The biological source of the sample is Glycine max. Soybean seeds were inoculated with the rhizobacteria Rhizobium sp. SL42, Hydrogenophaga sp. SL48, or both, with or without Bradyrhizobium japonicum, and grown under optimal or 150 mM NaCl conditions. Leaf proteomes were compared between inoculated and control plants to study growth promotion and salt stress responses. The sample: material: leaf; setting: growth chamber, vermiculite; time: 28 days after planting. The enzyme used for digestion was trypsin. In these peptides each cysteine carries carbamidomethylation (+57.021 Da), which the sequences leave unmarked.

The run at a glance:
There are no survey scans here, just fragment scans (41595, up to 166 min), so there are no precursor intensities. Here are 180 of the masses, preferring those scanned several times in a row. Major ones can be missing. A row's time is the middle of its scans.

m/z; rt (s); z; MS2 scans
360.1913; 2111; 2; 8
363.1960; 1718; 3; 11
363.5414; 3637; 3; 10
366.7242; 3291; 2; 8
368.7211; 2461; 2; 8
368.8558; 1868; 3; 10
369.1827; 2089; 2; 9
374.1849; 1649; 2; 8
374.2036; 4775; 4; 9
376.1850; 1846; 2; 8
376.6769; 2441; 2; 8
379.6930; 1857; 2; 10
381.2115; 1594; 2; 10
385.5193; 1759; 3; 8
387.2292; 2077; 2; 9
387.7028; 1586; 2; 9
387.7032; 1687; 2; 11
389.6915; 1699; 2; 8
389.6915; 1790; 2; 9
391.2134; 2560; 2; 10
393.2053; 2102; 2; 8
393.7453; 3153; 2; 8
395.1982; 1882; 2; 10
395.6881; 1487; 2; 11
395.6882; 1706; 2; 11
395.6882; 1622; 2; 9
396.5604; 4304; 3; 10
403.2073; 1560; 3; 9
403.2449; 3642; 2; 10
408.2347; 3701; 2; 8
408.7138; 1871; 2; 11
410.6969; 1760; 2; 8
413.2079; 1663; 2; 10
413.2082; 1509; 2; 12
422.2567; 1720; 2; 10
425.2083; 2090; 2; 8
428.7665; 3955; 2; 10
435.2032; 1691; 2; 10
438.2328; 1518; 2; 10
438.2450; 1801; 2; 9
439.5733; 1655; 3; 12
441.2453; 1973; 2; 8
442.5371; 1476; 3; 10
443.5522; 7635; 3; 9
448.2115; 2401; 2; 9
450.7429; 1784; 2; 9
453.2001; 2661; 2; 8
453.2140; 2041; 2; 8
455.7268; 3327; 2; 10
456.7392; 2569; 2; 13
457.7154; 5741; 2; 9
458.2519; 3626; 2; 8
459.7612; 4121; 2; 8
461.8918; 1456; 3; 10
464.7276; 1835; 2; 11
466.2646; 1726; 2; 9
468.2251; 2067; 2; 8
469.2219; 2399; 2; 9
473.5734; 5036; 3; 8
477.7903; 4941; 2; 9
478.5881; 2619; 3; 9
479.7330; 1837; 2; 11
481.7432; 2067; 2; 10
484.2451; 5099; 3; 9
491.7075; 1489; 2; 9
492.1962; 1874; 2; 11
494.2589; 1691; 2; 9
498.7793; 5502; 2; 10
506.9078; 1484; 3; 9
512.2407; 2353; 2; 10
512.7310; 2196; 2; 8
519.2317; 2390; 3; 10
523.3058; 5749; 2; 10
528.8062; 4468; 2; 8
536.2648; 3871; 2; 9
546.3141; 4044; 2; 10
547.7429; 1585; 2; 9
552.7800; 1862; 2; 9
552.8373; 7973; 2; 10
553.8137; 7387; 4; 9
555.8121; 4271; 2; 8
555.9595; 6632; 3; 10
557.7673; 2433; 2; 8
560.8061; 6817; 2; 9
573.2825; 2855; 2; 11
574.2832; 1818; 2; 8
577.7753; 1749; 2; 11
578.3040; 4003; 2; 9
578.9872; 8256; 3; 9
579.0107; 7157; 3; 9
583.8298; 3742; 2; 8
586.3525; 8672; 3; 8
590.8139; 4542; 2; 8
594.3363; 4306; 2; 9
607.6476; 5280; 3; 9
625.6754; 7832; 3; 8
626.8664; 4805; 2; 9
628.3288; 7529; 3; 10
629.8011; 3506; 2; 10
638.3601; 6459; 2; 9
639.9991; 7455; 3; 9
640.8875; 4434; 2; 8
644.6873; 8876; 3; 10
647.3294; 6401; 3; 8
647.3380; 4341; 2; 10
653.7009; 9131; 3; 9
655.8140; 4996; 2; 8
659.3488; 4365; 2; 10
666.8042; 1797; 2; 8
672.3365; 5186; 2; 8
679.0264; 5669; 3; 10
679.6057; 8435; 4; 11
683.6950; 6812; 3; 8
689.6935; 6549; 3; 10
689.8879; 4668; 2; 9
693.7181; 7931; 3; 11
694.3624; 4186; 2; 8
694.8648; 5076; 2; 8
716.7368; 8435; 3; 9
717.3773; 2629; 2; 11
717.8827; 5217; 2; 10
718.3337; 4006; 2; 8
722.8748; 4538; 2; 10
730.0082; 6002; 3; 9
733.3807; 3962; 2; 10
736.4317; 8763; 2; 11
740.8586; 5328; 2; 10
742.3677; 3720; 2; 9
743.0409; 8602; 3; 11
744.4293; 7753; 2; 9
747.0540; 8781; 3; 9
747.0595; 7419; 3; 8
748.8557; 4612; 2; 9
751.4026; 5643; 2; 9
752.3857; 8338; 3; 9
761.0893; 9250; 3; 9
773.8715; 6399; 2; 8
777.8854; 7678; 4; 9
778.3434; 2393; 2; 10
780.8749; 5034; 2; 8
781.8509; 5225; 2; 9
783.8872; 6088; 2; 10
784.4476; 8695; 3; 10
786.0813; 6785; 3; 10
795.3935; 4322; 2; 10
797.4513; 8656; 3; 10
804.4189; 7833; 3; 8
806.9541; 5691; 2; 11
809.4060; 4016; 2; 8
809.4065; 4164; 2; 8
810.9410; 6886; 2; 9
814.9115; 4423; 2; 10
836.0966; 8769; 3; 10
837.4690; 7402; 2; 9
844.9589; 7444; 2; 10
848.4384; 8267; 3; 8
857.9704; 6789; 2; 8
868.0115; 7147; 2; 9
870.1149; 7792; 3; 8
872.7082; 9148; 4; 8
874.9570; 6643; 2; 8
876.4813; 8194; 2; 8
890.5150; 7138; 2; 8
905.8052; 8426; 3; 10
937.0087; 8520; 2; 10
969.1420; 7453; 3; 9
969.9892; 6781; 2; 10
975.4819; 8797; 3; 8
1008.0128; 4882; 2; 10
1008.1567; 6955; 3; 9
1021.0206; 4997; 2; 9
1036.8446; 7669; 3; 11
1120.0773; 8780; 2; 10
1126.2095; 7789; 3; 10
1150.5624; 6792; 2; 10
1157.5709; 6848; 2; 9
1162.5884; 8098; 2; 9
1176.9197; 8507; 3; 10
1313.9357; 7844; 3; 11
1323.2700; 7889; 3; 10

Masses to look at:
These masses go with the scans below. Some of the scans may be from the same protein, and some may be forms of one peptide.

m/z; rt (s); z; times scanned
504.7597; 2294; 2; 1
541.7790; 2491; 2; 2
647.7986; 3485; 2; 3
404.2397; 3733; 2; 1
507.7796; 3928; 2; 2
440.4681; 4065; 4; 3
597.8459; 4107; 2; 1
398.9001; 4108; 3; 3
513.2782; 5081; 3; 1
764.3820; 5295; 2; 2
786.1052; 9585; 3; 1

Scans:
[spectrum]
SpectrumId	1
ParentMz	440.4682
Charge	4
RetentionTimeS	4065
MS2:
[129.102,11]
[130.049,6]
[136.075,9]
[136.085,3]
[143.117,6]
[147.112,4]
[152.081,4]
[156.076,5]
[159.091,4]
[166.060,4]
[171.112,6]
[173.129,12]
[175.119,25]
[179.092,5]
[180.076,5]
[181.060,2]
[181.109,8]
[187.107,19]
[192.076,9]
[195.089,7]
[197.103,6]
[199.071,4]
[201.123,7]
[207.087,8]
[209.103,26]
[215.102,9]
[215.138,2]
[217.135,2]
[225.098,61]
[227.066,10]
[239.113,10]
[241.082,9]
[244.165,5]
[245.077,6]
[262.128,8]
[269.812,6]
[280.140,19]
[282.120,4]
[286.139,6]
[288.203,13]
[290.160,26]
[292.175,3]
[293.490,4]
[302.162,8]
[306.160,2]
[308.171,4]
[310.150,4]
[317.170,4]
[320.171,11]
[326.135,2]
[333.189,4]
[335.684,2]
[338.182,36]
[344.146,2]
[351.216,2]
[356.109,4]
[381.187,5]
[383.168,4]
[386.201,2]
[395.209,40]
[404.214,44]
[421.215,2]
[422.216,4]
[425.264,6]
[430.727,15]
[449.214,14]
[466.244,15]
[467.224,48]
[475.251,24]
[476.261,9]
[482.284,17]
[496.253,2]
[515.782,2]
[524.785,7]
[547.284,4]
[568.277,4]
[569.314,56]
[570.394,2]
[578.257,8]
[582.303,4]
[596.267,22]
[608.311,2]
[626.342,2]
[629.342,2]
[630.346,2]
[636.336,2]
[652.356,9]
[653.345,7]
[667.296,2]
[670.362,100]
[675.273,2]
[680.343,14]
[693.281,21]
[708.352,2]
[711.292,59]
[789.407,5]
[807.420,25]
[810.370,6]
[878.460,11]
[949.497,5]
Explained peaks: 175.119 = y1 +R, 288.203 = y2 +L, 425.264 = y3 +H, 482.284 = y4 +G, 569.314 = y5 +S, 670.362 = y6 +T, 335.684 = y6^2, 807.420 = y7 +H, 404.214 = y7^2, 269.812 = y7^3, 878.460 = y8 +A, 293.490 = y8^3, 949.497 = y9 +A, 475.251 = y9^2, 317.170 = y9^3, 524.785 = y10^2 +V, 582.303 = y11^2 +D, 225.098 = b2 +HS, 338.182 = b3 +L, 467.224 = b4 +E, 596.267 = b5 +E, 711.292 = b6 +D, 652.356 = y6-18, 789.407 = y7-18, 395.209 = y7-18^2, 430.727 = y8-18^2, 466.244 = y9-18^2, 515.782 = y10-18^2, 207.087 = b2-18, 320.171 = b3-18, 449.214 = b4-18, 578.257 = b5-18, 693.281 = b6-18, 197.103 = a2, 143.117 = internal-VA-28, 171.112 = internal-VA, 173.129 = internal-SL-28, 181.109 = internal-AH-28, 187.107 = internal-DV-28, 195.089 = internal-GH, 201.123 = internal-SL, 209.103 = internal-AH, 215.102 = internal-DV, 227.066 = internal-ED-18, 239.113 = internal-HT, 245.077 = internal-ED, 280.140 = internal-AAH, 282.120 = internal-SGH, 286.139 = internal-DVA, 308.171 = internal-GHL, 310.150 = internal-AHT, 326.135 = internal-EDV-18, 344.146 = internal-EDV, 381.187 = internal-AAHT, 383.168 = internal-HTSG
Rank 1: HSLEEDVAAHTSGHLR
Est. probability: 0.99

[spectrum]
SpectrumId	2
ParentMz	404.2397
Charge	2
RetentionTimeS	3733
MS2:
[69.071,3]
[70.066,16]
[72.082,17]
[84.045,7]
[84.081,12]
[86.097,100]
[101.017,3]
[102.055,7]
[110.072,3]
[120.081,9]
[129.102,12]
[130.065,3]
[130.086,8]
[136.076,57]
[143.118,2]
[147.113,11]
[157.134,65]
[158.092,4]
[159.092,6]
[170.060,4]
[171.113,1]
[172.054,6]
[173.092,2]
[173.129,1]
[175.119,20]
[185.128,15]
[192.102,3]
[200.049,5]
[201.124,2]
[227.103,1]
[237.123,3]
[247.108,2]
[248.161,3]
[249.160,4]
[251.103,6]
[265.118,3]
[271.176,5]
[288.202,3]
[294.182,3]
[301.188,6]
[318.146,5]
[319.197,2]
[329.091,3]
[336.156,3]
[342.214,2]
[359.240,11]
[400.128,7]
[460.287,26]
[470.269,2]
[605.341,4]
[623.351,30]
Explained peaks: 175.119 = y1 +R, 288.202 = y2 +I, 359.240 = y3 +A, 460.287 = y4 +T, 623.351 = y5 +Y, 185.128 = b2 +AL, 158.092 = y1-17, 271.176 = y2-17, 342.214 = y3-17, 605.341 = y5-18, 157.134 = a2, 173.092 = internal-TA, 237.123 = internal-YT-28, 247.108 = internal-YT-18, 265.118 = internal-YT, 318.146 = internal-YTA-18, 336.156 = internal-YTA, 86.097 = imm. L/I, 136.076 = imm. Y
Rank 1: ALYTAIR
Est. probability: 0.98

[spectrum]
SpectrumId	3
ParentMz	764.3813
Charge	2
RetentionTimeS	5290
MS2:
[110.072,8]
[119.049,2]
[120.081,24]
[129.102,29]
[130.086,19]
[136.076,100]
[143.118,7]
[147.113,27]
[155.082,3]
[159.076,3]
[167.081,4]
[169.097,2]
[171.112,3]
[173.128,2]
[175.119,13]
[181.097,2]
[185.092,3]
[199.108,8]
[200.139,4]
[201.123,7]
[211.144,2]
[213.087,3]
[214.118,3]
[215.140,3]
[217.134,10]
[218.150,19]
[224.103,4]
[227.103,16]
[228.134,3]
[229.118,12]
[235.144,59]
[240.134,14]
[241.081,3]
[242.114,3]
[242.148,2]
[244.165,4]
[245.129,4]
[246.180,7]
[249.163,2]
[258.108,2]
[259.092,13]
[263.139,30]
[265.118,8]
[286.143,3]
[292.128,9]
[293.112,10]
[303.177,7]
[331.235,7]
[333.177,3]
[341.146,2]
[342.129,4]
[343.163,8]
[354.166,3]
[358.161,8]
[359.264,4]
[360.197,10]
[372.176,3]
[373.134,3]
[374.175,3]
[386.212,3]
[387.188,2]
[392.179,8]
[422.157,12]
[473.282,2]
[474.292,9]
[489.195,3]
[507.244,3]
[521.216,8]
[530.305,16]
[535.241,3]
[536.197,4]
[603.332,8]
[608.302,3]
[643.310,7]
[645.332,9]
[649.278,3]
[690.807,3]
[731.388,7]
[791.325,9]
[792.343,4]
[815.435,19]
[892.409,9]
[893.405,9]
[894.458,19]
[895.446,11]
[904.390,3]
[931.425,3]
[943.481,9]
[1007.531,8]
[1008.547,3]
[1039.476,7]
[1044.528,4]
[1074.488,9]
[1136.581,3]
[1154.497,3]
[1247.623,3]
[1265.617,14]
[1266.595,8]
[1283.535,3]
Explained peaks: 147.113 = y1 +K, 246.180 = y2 +V, 359.264 = y3 +L, 474.292 = y4 +D, 603.332 = y5 +E, 731.388 = y6 +Q, 894.458 = y7 +Y, 1007.531 = y8 +I, 1136.581 = y9 +E, 1265.617 = y10 +E, 263.139 = b2 +VY, 392.179 = b3 +E, 521.216 = b4 +E, 129.102 = y1-18, 130.086 = y1-17, 1247.623 = y10-18, 245.129 = b2-18, 374.175 = b3-18, 235.144 = a2, 354.166 = internal-EEI-18, 358.161 = internal-EDL, 372.176 = internal-EEI, 373.134 = internal-QED, 422.157 = internal-YEE, 535.241 = internal-YEEI, 536.197 = internal-YQED, 136.076 = imm. Y
Rank 1: VYEEIYQEDLVK
Est. probability: 0.99

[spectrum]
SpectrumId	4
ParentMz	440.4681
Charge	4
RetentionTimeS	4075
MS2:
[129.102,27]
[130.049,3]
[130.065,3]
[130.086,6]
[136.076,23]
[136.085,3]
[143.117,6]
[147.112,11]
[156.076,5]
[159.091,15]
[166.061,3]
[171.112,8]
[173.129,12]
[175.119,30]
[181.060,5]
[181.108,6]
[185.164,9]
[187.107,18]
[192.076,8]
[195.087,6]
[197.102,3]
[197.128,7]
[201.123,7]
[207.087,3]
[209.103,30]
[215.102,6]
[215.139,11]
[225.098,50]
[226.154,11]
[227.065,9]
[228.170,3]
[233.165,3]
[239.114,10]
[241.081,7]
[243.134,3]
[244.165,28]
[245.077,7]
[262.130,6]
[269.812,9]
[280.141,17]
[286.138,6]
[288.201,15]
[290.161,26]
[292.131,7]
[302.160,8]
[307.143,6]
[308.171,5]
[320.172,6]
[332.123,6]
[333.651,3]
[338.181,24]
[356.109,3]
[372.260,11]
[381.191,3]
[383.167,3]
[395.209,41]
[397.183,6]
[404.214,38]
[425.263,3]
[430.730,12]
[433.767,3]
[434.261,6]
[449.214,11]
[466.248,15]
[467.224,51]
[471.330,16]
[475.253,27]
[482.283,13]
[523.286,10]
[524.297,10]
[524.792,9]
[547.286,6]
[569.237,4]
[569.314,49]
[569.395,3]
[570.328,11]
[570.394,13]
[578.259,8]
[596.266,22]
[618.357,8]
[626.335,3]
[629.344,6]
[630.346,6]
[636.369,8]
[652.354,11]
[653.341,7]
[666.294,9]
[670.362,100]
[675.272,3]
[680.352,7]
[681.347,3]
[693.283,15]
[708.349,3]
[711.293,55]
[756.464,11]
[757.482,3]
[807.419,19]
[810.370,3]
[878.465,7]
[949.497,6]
Same precursor as scan 1 and at about the same time. Shared peaks include scan 1's y5, y6, y7, y7^2, y7^3, y8, y9 and y9^2.
Explained peaks: 175.119 = y1 +R, 288.201 = y2 +L, 425.263 = y3 +H, 482.283 = y4 +G, 569.314 = y5 +S, 670.362 = y6 +T, 807.419 = y7 +H, 404.214 = y7^2, 269.812 = y7^3, 878.465 = y8 +A, 949.497 = y9 +A, 475.253 = y9^2, 225.098 = b2 +HS, 338.181 = b3 +L, 467.224 = b4 +E, 596.266 = b5 +E, 711.293 = b6 +D, 652.354 = y6-18, 653.341 = y6-17, 395.209 = y7-18^2, 430.730 = y8-18^2, 466.248 = y9-18^2, 207.087 = b2-18, 320.172 = b3-18, 449.214 = b4-18, 578.259 = b5-18, 693.283 = b6-18, 197.102 = a2, 143.117 = internal-VA-28, 171.112 = internal-VA, 173.129 = internal-SL-28, 181.108 = internal-AH-28, 187.107 = internal-DV-28, 195.087 = internal-GH, 201.123 = internal-SL, 209.103 = internal-AH, 215.102 = internal-DV, 215.139 = internal-LE-28, 227.065 = internal-ED-18, 239.114 = internal-HT, 243.134 = internal-LE, 245.077 = internal-ED, 280.141 = internal-AAH, 286.138 = internal-DVA, 308.171 = internal-GHL, 383.167 = internal-HTSG, 397.183 = internal-AHTS
Rank 1: HSLEEDVAAHTSGHLR
Est. probability: 0.99

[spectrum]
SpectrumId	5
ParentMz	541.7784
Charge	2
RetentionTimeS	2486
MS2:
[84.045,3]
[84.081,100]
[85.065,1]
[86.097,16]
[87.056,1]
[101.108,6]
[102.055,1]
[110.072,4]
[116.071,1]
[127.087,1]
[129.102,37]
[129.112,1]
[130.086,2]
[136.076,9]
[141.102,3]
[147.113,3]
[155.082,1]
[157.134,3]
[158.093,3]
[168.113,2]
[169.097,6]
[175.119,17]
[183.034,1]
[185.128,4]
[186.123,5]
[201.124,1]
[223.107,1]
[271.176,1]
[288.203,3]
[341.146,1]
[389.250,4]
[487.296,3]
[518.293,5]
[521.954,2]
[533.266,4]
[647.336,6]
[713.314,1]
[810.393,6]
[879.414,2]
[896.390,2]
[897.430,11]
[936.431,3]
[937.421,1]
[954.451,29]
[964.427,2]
Explained peaks: 175.119 = y1 +R, 288.203 = y2 +I, 389.250 = y3 +T, 518.293 = y4 +E, 647.336 = y5 +E, 810.393 = y6 +Y, 897.430 = y7 +S, 954.451 = y8 +G, 186.123 = b2 +KG, 158.093 = y1-17, 271.176 = y2-17, 879.414 = y7-18, 937.421 = y8-17, 168.113 = b2-18, 169.097 = b2-17, 101.108 = a1, 533.266 = precursor-17^2, 84.045 = imm. E-18, 84.081 = imm. K-17, 86.097 = imm. L/I, 102.055 = imm. E, 129.112 = imm. R, 136.076 = imm. Y
Rank 1: KGSYEETIR
Est. probability: 0.99

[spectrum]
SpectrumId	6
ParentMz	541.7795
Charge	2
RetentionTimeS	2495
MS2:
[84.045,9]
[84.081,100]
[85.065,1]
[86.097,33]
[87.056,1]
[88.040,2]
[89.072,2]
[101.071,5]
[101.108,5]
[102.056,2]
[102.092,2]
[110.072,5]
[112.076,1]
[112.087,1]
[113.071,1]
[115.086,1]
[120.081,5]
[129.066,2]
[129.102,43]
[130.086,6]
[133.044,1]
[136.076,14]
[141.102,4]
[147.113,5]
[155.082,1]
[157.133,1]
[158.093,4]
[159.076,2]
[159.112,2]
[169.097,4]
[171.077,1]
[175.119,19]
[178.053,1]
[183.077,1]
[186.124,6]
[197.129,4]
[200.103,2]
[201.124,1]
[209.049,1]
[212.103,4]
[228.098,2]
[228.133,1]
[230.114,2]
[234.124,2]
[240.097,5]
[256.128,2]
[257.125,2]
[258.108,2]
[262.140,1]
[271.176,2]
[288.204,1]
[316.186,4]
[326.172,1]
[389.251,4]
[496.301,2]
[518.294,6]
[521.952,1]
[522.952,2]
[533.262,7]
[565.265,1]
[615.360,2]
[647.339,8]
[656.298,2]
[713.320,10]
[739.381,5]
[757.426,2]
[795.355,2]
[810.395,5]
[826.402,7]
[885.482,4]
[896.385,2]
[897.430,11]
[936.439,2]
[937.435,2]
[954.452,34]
Same precursor as scan 5 and at about the same time. The peaks in common include that scan's y1, y2, y3, y4, y5, y6, y7 and y8.
Explained peaks: 175.119 = y1 +R, 288.204 = y2 +I, 389.251 = y3 +T, 518.294 = y4 +E, 647.339 = y5 +E, 810.395 = y6 +Y, 897.430 = y7 +S, 954.452 = y8 +G, 186.124 = b2 +KG, 565.265 = b5 +SYE, 795.355 = b7 +ET, 158.093 = y1-17, 271.176 = y2-17, 936.439 = y8-18, 937.435 = y8-17, 169.097 = b2-17, 256.128 = b3-17, 101.108 = a1, 533.262 = precursor-17^2, 84.045 = imm. E-18, 84.081 = imm. K-17, 86.097 = imm. L/I, 102.056 = imm. E, 112.087 = imm. R-17, 136.076 = imm. Y
Rank 1: KGSYEETIR
Est. probability: 0.99

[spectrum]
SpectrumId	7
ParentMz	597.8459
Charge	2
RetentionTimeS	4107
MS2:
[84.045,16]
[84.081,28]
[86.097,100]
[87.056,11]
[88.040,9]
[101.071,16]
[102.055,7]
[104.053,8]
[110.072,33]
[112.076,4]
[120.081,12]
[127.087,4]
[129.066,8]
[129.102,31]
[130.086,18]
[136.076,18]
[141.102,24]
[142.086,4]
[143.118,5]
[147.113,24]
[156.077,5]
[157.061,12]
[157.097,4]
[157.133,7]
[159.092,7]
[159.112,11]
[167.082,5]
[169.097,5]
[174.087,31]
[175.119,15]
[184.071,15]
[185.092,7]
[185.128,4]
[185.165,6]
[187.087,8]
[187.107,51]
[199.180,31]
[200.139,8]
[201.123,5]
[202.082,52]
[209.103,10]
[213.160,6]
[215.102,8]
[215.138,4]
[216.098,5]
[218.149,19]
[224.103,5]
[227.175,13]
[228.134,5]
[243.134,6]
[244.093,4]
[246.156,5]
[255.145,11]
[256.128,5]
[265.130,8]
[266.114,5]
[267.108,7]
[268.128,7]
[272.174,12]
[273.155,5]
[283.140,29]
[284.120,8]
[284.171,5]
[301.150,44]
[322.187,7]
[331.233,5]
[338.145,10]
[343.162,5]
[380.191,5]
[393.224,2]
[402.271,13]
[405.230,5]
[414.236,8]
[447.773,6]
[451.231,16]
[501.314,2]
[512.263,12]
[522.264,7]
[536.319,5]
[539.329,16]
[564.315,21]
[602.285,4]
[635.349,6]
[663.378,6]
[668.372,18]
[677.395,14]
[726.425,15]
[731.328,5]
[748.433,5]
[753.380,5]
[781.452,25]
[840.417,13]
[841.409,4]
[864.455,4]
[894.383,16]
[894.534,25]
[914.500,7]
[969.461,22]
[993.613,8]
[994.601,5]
Explained peaks: 147.113 = y1 +K, 218.149 = y2 +A, 331.233 = y3 +I, 402.271 = y4 +A, 539.329 = y5 +H, 668.372 = y6 +E, 781.452 = y7 +L, 894.534 = y8 +L, 447.773 = y8^2, 993.613 = y9 +V, 202.082 = b2 +NS, 301.150 = b3 +V, 414.236 = b4 +L, 864.455 = b8, 129.102 = y1-18, 130.086 = y1-17, 200.139 = y2-18, 201.123 = y2-17, 184.071 = b2-18, 283.140 = b3-18, 87.056 = a1, 174.087 = a2, 273.155 = a3, 157.133 = internal-AI-28, 159.112 = internal-SV-28, 169.097 = internal-SV-18, 185.128 = internal-AI, 185.165 = internal-VL-28, 187.107 = internal-SV, 199.180 = internal-LL-28, 209.103 = internal-HA, 213.160 = internal-VL, 215.138 = internal-LE-28, 227.175 = internal-LL, 243.134 = internal-LE, 267.108 = internal-EH, 322.187 = internal-HAI, 338.145 = internal-EHA, 380.191 = internal-LEH, 393.224 = internal-HAIA, 451.231 = internal-LEHA, 84.045 = imm. E-18, 84.081 = imm. K-17, 86.097 = imm. L/I, 102.055 = imm. E, 110.072 = imm. H
Rank 1: NSVLLEHAIAK
Est. probability: 0.99

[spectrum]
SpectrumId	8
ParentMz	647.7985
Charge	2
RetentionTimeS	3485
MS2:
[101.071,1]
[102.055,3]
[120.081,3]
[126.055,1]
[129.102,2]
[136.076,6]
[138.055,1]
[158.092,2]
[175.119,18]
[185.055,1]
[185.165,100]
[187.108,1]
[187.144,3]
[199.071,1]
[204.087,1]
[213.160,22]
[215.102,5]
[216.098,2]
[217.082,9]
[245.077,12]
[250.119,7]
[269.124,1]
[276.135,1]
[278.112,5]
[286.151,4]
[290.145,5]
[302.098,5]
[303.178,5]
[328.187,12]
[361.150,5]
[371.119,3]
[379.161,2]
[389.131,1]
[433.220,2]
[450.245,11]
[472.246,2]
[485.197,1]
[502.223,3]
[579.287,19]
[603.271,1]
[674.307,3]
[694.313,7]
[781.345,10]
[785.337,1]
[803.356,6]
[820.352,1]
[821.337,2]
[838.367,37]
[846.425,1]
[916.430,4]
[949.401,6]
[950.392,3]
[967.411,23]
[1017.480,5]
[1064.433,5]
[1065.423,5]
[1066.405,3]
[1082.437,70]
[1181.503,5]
Explained peaks: 175.119 = y1 +R, 303.178 = y2 +Q, 450.245 = y3 +F, 579.287 = y4 +E, 694.313 = y5 +D, 781.345 = y6 +S, 838.367 = y7 +G, 967.411 = y8 +E, 1082.437 = y9 +D, 1181.503 = y10 +V, 213.160 = b2 +LV, 328.187 = b3 +D, 158.092 = y1-17, 286.151 = y2-17, 433.220 = y3-17, 820.352 = y7-18, 821.337 = y7-17, 949.401 = y8-18, 950.392 = y8-17, 1064.433 = y9-18, 185.165 = a2, 187.108 = internal-VD-28, 215.102 = internal-VD, 217.082 = internal-DE-28, 245.077 = internal-DE, 276.135 = internal-FQ, 302.098 = internal-DEG, 389.131 = internal-DEGS, 101.071 = imm. Q, 102.055 = imm. E, 120.081 = imm. F
Rank 1: LVDEGSDEFQR
Est. probability: 0.99

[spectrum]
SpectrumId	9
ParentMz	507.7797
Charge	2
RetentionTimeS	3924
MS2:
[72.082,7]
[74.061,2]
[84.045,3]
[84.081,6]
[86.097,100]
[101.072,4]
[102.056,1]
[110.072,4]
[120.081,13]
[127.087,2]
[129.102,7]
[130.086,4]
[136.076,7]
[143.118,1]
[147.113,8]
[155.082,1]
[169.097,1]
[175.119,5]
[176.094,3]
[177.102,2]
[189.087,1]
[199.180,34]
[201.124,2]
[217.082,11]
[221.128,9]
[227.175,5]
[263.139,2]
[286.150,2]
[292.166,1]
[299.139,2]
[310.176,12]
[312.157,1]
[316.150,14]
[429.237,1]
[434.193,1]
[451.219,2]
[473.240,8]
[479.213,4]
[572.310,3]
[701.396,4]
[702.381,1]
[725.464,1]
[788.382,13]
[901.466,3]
Explained peaks: 147.113 = y1 +K, 310.176 = y2 +Y, 473.240 = y3 +Y, 572.310 = y4 +V, 788.382 = y6 +SE, 901.466 = y7 +I, 227.175 = b2 +II, 129.102 = y1-18, 130.086 = y1-17, 292.166 = y2-18, 199.180 = a2, 189.087 = internal-SE-28, 201.124 = internal-IS, 217.082 = internal-SE, 263.139 = internal-VY, 316.150 = internal-SEV, 429.237 = internal-ISEV, 479.213 = internal-SEVY, 72.082 = imm. V, 84.045 = imm. E-18, 84.081 = imm. K-17, 86.097 = imm. L/I, 102.056 = imm. E, 136.076 = imm. Y
Rank 1: IISEVYYK
Est. probability: 0.99

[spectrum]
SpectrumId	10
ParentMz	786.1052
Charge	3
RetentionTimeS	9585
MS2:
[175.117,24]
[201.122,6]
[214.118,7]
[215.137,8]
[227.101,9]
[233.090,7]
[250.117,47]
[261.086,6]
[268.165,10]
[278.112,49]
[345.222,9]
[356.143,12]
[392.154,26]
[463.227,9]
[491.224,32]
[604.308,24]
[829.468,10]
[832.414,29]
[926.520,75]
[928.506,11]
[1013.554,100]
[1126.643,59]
Explained peaks: 175.117 = y1 +R, 345.222 = y3 +AV, 829.468 = y7, 926.520 = y8 +P, 1013.554 = y9 +S, 1126.643 = y10 +L, 278.112 = b2 +NY, 392.154 = b3 +N, 491.224 = b4 +V, 604.308 = b5 +I, 832.414 = b7 +VE, 261.086 = b2-17, 250.117 = a2, 463.227 = a4, 201.122 = internal-LS, 214.118 = internal-NV, 215.137 = internal-TI, 227.101 = internal-PE, 356.143 = internal-PEE
Rank 1: NYNVIVEIATILSPEELLAVR
Est. probability: 0.99

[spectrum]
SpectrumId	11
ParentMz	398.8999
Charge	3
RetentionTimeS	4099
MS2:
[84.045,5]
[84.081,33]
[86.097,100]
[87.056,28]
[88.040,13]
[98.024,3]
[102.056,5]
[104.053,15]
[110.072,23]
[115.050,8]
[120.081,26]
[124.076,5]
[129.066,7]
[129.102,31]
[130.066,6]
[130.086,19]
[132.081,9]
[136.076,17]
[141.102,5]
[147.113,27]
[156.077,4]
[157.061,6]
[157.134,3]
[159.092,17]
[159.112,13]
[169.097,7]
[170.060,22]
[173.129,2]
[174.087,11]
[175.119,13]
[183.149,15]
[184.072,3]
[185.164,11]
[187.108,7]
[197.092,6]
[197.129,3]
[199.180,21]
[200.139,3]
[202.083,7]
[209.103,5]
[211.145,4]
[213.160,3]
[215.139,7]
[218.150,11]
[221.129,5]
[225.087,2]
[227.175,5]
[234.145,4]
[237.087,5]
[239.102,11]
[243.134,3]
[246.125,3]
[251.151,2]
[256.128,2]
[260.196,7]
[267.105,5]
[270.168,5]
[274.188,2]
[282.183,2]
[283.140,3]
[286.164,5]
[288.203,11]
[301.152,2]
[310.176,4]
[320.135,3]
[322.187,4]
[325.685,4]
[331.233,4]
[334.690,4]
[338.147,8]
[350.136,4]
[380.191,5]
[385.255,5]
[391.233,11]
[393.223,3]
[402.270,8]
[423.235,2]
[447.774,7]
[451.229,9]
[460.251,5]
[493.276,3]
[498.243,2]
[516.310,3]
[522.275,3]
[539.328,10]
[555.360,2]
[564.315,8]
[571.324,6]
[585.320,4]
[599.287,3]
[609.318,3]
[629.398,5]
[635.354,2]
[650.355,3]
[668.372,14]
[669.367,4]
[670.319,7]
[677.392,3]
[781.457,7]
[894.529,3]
The same neutral mass as scan 7, in a different charge state and at about the same time. Recurring here: that scan's y1, y2, y3, y4, y5, y6, y7 and y8^2.
Explained peaks: 147.113 = y1 +K, 218.150 = y2 +A, 331.233 = y3 +I, 402.270 = y4 +A, 539.328 = y5 +H, 270.168 = y5^2, 668.372 = y6 +E, 334.690 = y6^2, 781.457 = y7 +L, 391.233 = y7^2, 447.774 = y8^2 +L, 202.083 = b2 +NS, 301.152 = b3 +V, 129.102 = y1-18, 130.086 = y1-17, 200.139 = y2-18, 650.355 = y6-18, 325.685 = y6-18^2, 184.072 = b2-18, 283.140 = b3-18, 87.056 = a1, 174.087 = a2, 393.223 = precursor-17^3, 320.135 = internal-EHA-18, 322.187 = internal-HAI, 338.147 = internal-EHA, 380.191 = internal-LEH, 451.229 = internal-LEHA, 493.276 = internal-LLEH, 84.045 = imm. E-18, 84.081 = imm. K-17, 86.097 = imm. L/I, 102.056 = imm. E, 110.072 = imm. H
Rank 1: NSVLLEHAIAK
Est. probability: 0.99

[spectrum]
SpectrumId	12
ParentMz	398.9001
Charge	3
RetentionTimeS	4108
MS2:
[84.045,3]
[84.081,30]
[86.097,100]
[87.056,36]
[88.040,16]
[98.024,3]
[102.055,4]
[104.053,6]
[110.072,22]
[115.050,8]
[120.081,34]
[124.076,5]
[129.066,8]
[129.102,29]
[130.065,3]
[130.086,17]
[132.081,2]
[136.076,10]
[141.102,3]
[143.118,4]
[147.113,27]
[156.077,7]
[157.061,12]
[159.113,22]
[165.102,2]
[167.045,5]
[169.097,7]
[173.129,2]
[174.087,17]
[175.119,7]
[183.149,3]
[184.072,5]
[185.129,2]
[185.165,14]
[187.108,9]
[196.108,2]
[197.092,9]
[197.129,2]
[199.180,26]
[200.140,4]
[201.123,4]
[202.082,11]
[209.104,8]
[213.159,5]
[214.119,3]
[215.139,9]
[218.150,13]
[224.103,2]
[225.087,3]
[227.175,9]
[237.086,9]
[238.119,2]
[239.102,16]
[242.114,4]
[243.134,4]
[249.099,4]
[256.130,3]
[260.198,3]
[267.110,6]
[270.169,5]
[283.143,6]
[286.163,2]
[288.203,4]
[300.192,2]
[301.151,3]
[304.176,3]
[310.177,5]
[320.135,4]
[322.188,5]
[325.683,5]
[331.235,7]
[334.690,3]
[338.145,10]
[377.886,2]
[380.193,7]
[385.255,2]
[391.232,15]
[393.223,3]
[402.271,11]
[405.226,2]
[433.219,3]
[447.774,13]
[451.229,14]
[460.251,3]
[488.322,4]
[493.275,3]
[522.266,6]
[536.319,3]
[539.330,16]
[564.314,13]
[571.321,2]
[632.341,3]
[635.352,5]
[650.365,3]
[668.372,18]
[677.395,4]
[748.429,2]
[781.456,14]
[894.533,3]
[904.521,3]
Same precursor as scan 11 and at about the same time. Shared peaks include scan 11's y4, y5, y5^2, y6, y6^2, y7, y7^2 and y8^2.
Explained peaks: 147.113 = y1 +K, 218.150 = y2 +A, 331.235 = y3 +I, 402.271 = y4 +A, 539.330 = y5 +H, 270.169 = y5^2, 668.372 = y6 +E, 334.690 = y6^2, 781.456 = y7 +L, 391.232 = y7^2, 894.533 = y8 +L, 447.774 = y8^2, 202.082 = b2 +NS, 301.151 = b3 +V, 129.102 = y1-18, 130.086 = y1-17, 200.140 = y2-18, 201.123 = y2-17, 650.365 = y6-18, 325.683 = y6-18^2, 184.072 = b2-18, 283.143 = b3-18, 87.056 = a1, 174.087 = a2, 393.223 = precursor-17^3, 159.113 = internal-SV-28, 169.097 = internal-SV-18, 185.129 = internal-AI, 185.165 = internal-VL-28, 187.108 = internal-SV, 199.180 = internal-LL-28, 209.104 = internal-HA, 213.159 = internal-VL, 215.139 = internal-LE-28, 227.175 = internal-LL, 243.134 = internal-LE, 249.099 = internal-EH-18, 267.110 = internal-EH, 300.192 = internal-SVL, 320.135 = internal-EHA-18, 322.188 = internal-HAI, 338.145 = internal-EHA, 380.193 = internal-LEH, 451.229 = internal-LEHA, 493.275 = internal-LLEH, 84.045 = imm. E-18, 84.081 = imm. K-17, 86.097 = imm. L/I, 102.055 = imm. E, 110.072 = imm. H
Rank 1: NSVLLEHAIAK
Est. probability: 0.99

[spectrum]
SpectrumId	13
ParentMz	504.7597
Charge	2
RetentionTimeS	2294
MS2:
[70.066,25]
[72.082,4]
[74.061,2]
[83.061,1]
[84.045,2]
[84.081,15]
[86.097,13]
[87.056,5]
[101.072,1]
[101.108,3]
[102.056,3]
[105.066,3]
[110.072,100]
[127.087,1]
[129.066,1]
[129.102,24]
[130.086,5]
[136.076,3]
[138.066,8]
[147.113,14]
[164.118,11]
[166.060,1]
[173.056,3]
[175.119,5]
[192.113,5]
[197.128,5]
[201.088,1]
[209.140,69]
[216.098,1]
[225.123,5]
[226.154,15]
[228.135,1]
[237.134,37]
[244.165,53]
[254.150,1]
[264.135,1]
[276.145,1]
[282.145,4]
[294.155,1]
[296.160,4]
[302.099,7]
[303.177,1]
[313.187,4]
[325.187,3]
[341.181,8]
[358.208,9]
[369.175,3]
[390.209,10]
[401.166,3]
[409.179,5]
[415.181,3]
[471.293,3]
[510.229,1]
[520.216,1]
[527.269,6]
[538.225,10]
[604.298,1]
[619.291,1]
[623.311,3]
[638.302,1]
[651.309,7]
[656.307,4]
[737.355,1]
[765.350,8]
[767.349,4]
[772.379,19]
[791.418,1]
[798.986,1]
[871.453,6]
Explained peaks: 147.113 = y1 +K, 244.165 = y2 +P, 358.208 = y3 +N, 471.293 = y4 +I, 772.379 = y7 +GDE, 871.453 = y8 +V, 237.134 = b2 +HV, 294.155 = b3 +G, 409.179 = b4 +D, 538.225 = b5 +E, 651.309 = b6 +I, 765.350 = b7 +N, 129.102 = y1-18, 130.086 = y1-17, 226.154 = y2-18, 341.181 = y3-17, 276.145 = b3-18, 520.216 = b5-18, 209.140 = a2, 510.229 = a5, 623.311 = a6, 737.355 = a7, 173.056 = internal-GD, 228.135 = internal-IN, 302.099 = internal-GDE, 325.187 = internal-INP, 401.166 = internal-VGDE, 415.181 = internal-GDEI, 70.066 = imm. P, 72.082 = imm. V, 84.045 = imm. E-18, 84.081 = imm. K-17, 86.097 = imm. L/I, 87.056 = imm. N, 101.108 = imm. K, 102.056 = imm. E, 110.072 = imm. H
Rank 1: HVGDEINPK
Est. probability: 0.99

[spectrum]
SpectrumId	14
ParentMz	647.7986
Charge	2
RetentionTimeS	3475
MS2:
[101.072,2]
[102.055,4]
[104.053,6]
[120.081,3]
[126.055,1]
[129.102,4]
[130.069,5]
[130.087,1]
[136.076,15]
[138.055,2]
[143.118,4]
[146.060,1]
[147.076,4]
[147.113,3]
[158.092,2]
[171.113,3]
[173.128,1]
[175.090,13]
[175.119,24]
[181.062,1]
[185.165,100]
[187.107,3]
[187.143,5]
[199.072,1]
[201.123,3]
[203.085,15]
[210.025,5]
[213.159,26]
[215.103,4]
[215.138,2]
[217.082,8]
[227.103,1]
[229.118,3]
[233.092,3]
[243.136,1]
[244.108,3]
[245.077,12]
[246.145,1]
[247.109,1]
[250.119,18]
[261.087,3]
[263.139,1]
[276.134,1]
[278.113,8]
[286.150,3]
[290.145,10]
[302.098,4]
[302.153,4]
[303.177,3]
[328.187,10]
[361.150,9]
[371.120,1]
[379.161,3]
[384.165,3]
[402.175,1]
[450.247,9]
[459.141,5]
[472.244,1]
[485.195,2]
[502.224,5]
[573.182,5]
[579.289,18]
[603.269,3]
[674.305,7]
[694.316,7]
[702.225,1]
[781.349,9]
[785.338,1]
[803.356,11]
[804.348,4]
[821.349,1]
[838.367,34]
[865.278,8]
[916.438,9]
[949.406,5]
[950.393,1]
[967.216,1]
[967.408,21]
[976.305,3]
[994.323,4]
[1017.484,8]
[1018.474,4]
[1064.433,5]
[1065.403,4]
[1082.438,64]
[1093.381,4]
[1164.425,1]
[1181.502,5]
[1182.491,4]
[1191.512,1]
Same precursor as scan 8 and at about the same time. The peaks in common include scan 8's y3, y4, y5, y6, y7, y8, y9 and y10.
Explained peaks: 175.119 = y1 +R, 303.177 = y2 +Q, 450.247 = y3 +F, 579.289 = y4 +E, 694.316 = y5 +D, 781.349 = y6 +S, 838.367 = y7 +G, 967.408 = y8 +E, 1082.438 = y9 +D, 1181.502 = y10 +V, 213.159 = b2 +LV, 328.187 = b3 +D, 158.092 = y1-17, 286.150 = y2-17, 821.349 = y7-17, 949.406 = y8-18, 950.393 = y8-17, 1064.433 = y9-18, 1065.403 = y9-17, 185.165 = a2, 187.107 = internal-VD-28, 215.103 = internal-VD, 217.082 = internal-DE-28, 245.077 = internal-DE, 276.134 = internal-FQ, 302.098 = internal-DEG, 101.072 = imm. Q, 102.055 = imm. E, 120.081 = imm. F
Rank 1: LVDEGSDEFQR
Est. probability: 0.99

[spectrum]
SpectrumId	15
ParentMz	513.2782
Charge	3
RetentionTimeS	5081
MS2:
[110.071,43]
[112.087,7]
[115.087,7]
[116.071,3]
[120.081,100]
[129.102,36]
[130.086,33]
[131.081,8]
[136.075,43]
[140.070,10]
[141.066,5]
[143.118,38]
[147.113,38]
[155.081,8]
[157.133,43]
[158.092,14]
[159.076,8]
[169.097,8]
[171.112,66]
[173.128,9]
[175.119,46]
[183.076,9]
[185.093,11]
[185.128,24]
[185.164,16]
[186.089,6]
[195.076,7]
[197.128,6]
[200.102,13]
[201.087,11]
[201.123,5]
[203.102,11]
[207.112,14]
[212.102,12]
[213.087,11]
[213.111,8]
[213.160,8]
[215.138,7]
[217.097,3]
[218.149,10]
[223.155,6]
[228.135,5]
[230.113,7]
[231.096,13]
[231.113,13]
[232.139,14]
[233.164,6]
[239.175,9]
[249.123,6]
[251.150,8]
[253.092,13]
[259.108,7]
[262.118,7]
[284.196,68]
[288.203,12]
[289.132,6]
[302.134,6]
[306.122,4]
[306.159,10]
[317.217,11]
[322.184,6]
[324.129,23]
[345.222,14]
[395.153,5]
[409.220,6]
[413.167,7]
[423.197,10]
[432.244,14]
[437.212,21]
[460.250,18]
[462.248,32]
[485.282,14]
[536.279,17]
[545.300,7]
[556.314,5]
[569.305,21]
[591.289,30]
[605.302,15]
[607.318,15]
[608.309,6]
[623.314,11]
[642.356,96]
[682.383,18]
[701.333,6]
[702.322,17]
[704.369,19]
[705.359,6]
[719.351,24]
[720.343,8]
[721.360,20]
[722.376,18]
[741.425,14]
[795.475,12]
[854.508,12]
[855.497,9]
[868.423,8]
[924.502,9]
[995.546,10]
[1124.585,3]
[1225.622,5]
Explained peaks: 147.113 = y1 +K, 317.217 = y3 +AV, 432.244 = y4 +D, 569.305 = y5 +H, 682.383 = y6 +L, 795.475 = y7 +I, 924.502 = y8 +E, 995.546 = y9 +A, 1124.585 = y10 +E, 1225.622 = y11 +T, 409.220 = y11^3, 185.128 = b2 +LA, 129.102 = y1-18, 130.086 = y1-17, 704.369 = y13-17^2, 157.133 = a2, 110.071 = imm. H
Rank 1: LAQTEAEILHDAVK
Est. probability: 0.99
Looks chimeric with: AVLVPALEGR/2 at m/z 512.81, with 171.112 = b2, 175.119 = y1, 232.139 = y2, 284.196 = b3, 545.300 = y5, 642.356 = y6, 741.425 = y7, 854.508 = y8

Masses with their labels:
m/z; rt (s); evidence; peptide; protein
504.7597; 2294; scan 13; HVGDEINPK; Annexin (A0A0R0GZF0)
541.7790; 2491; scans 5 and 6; KGSYEETIR; Annexin (A0A0R0GZF0)
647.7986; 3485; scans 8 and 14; LVDEGSDEFQR; Annexin (A0A0R0GZF0)
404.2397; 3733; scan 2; ALYTAIR; Annexin (A0A0R0GZF0)
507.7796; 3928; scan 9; IISEVYYK; Annexin (A0A0R0GZF0)
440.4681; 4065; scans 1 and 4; HSLEEDVAAHTSGHLR; Annexin (A0A0R0GZF0)
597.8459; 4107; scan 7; NSVLLEHAIAK; Annexin (A0A0R0GZF0)
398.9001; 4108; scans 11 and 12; NSVLLEHAIAK; Annexin (A0A0R0GZF0)
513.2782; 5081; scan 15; LAQTEAEILHDAVK; a variant or close relative of Annexin (A0A0R0GZF0)
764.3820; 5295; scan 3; VYEEIYQEDLVK; Annexin (A0A0R0GZF0)
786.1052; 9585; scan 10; NYNVIVEIATILSPEELLAVR; Annexin (A0A0R0GZF0)

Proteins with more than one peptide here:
- Scans 1, 2, 3, 4, 5, 6, 7, 8, 9, 10, 11, 12, 13, 14 and 15: 10 peptides of Annexin (LOC100784424, A0A0R0GZF0) or of its close relatives.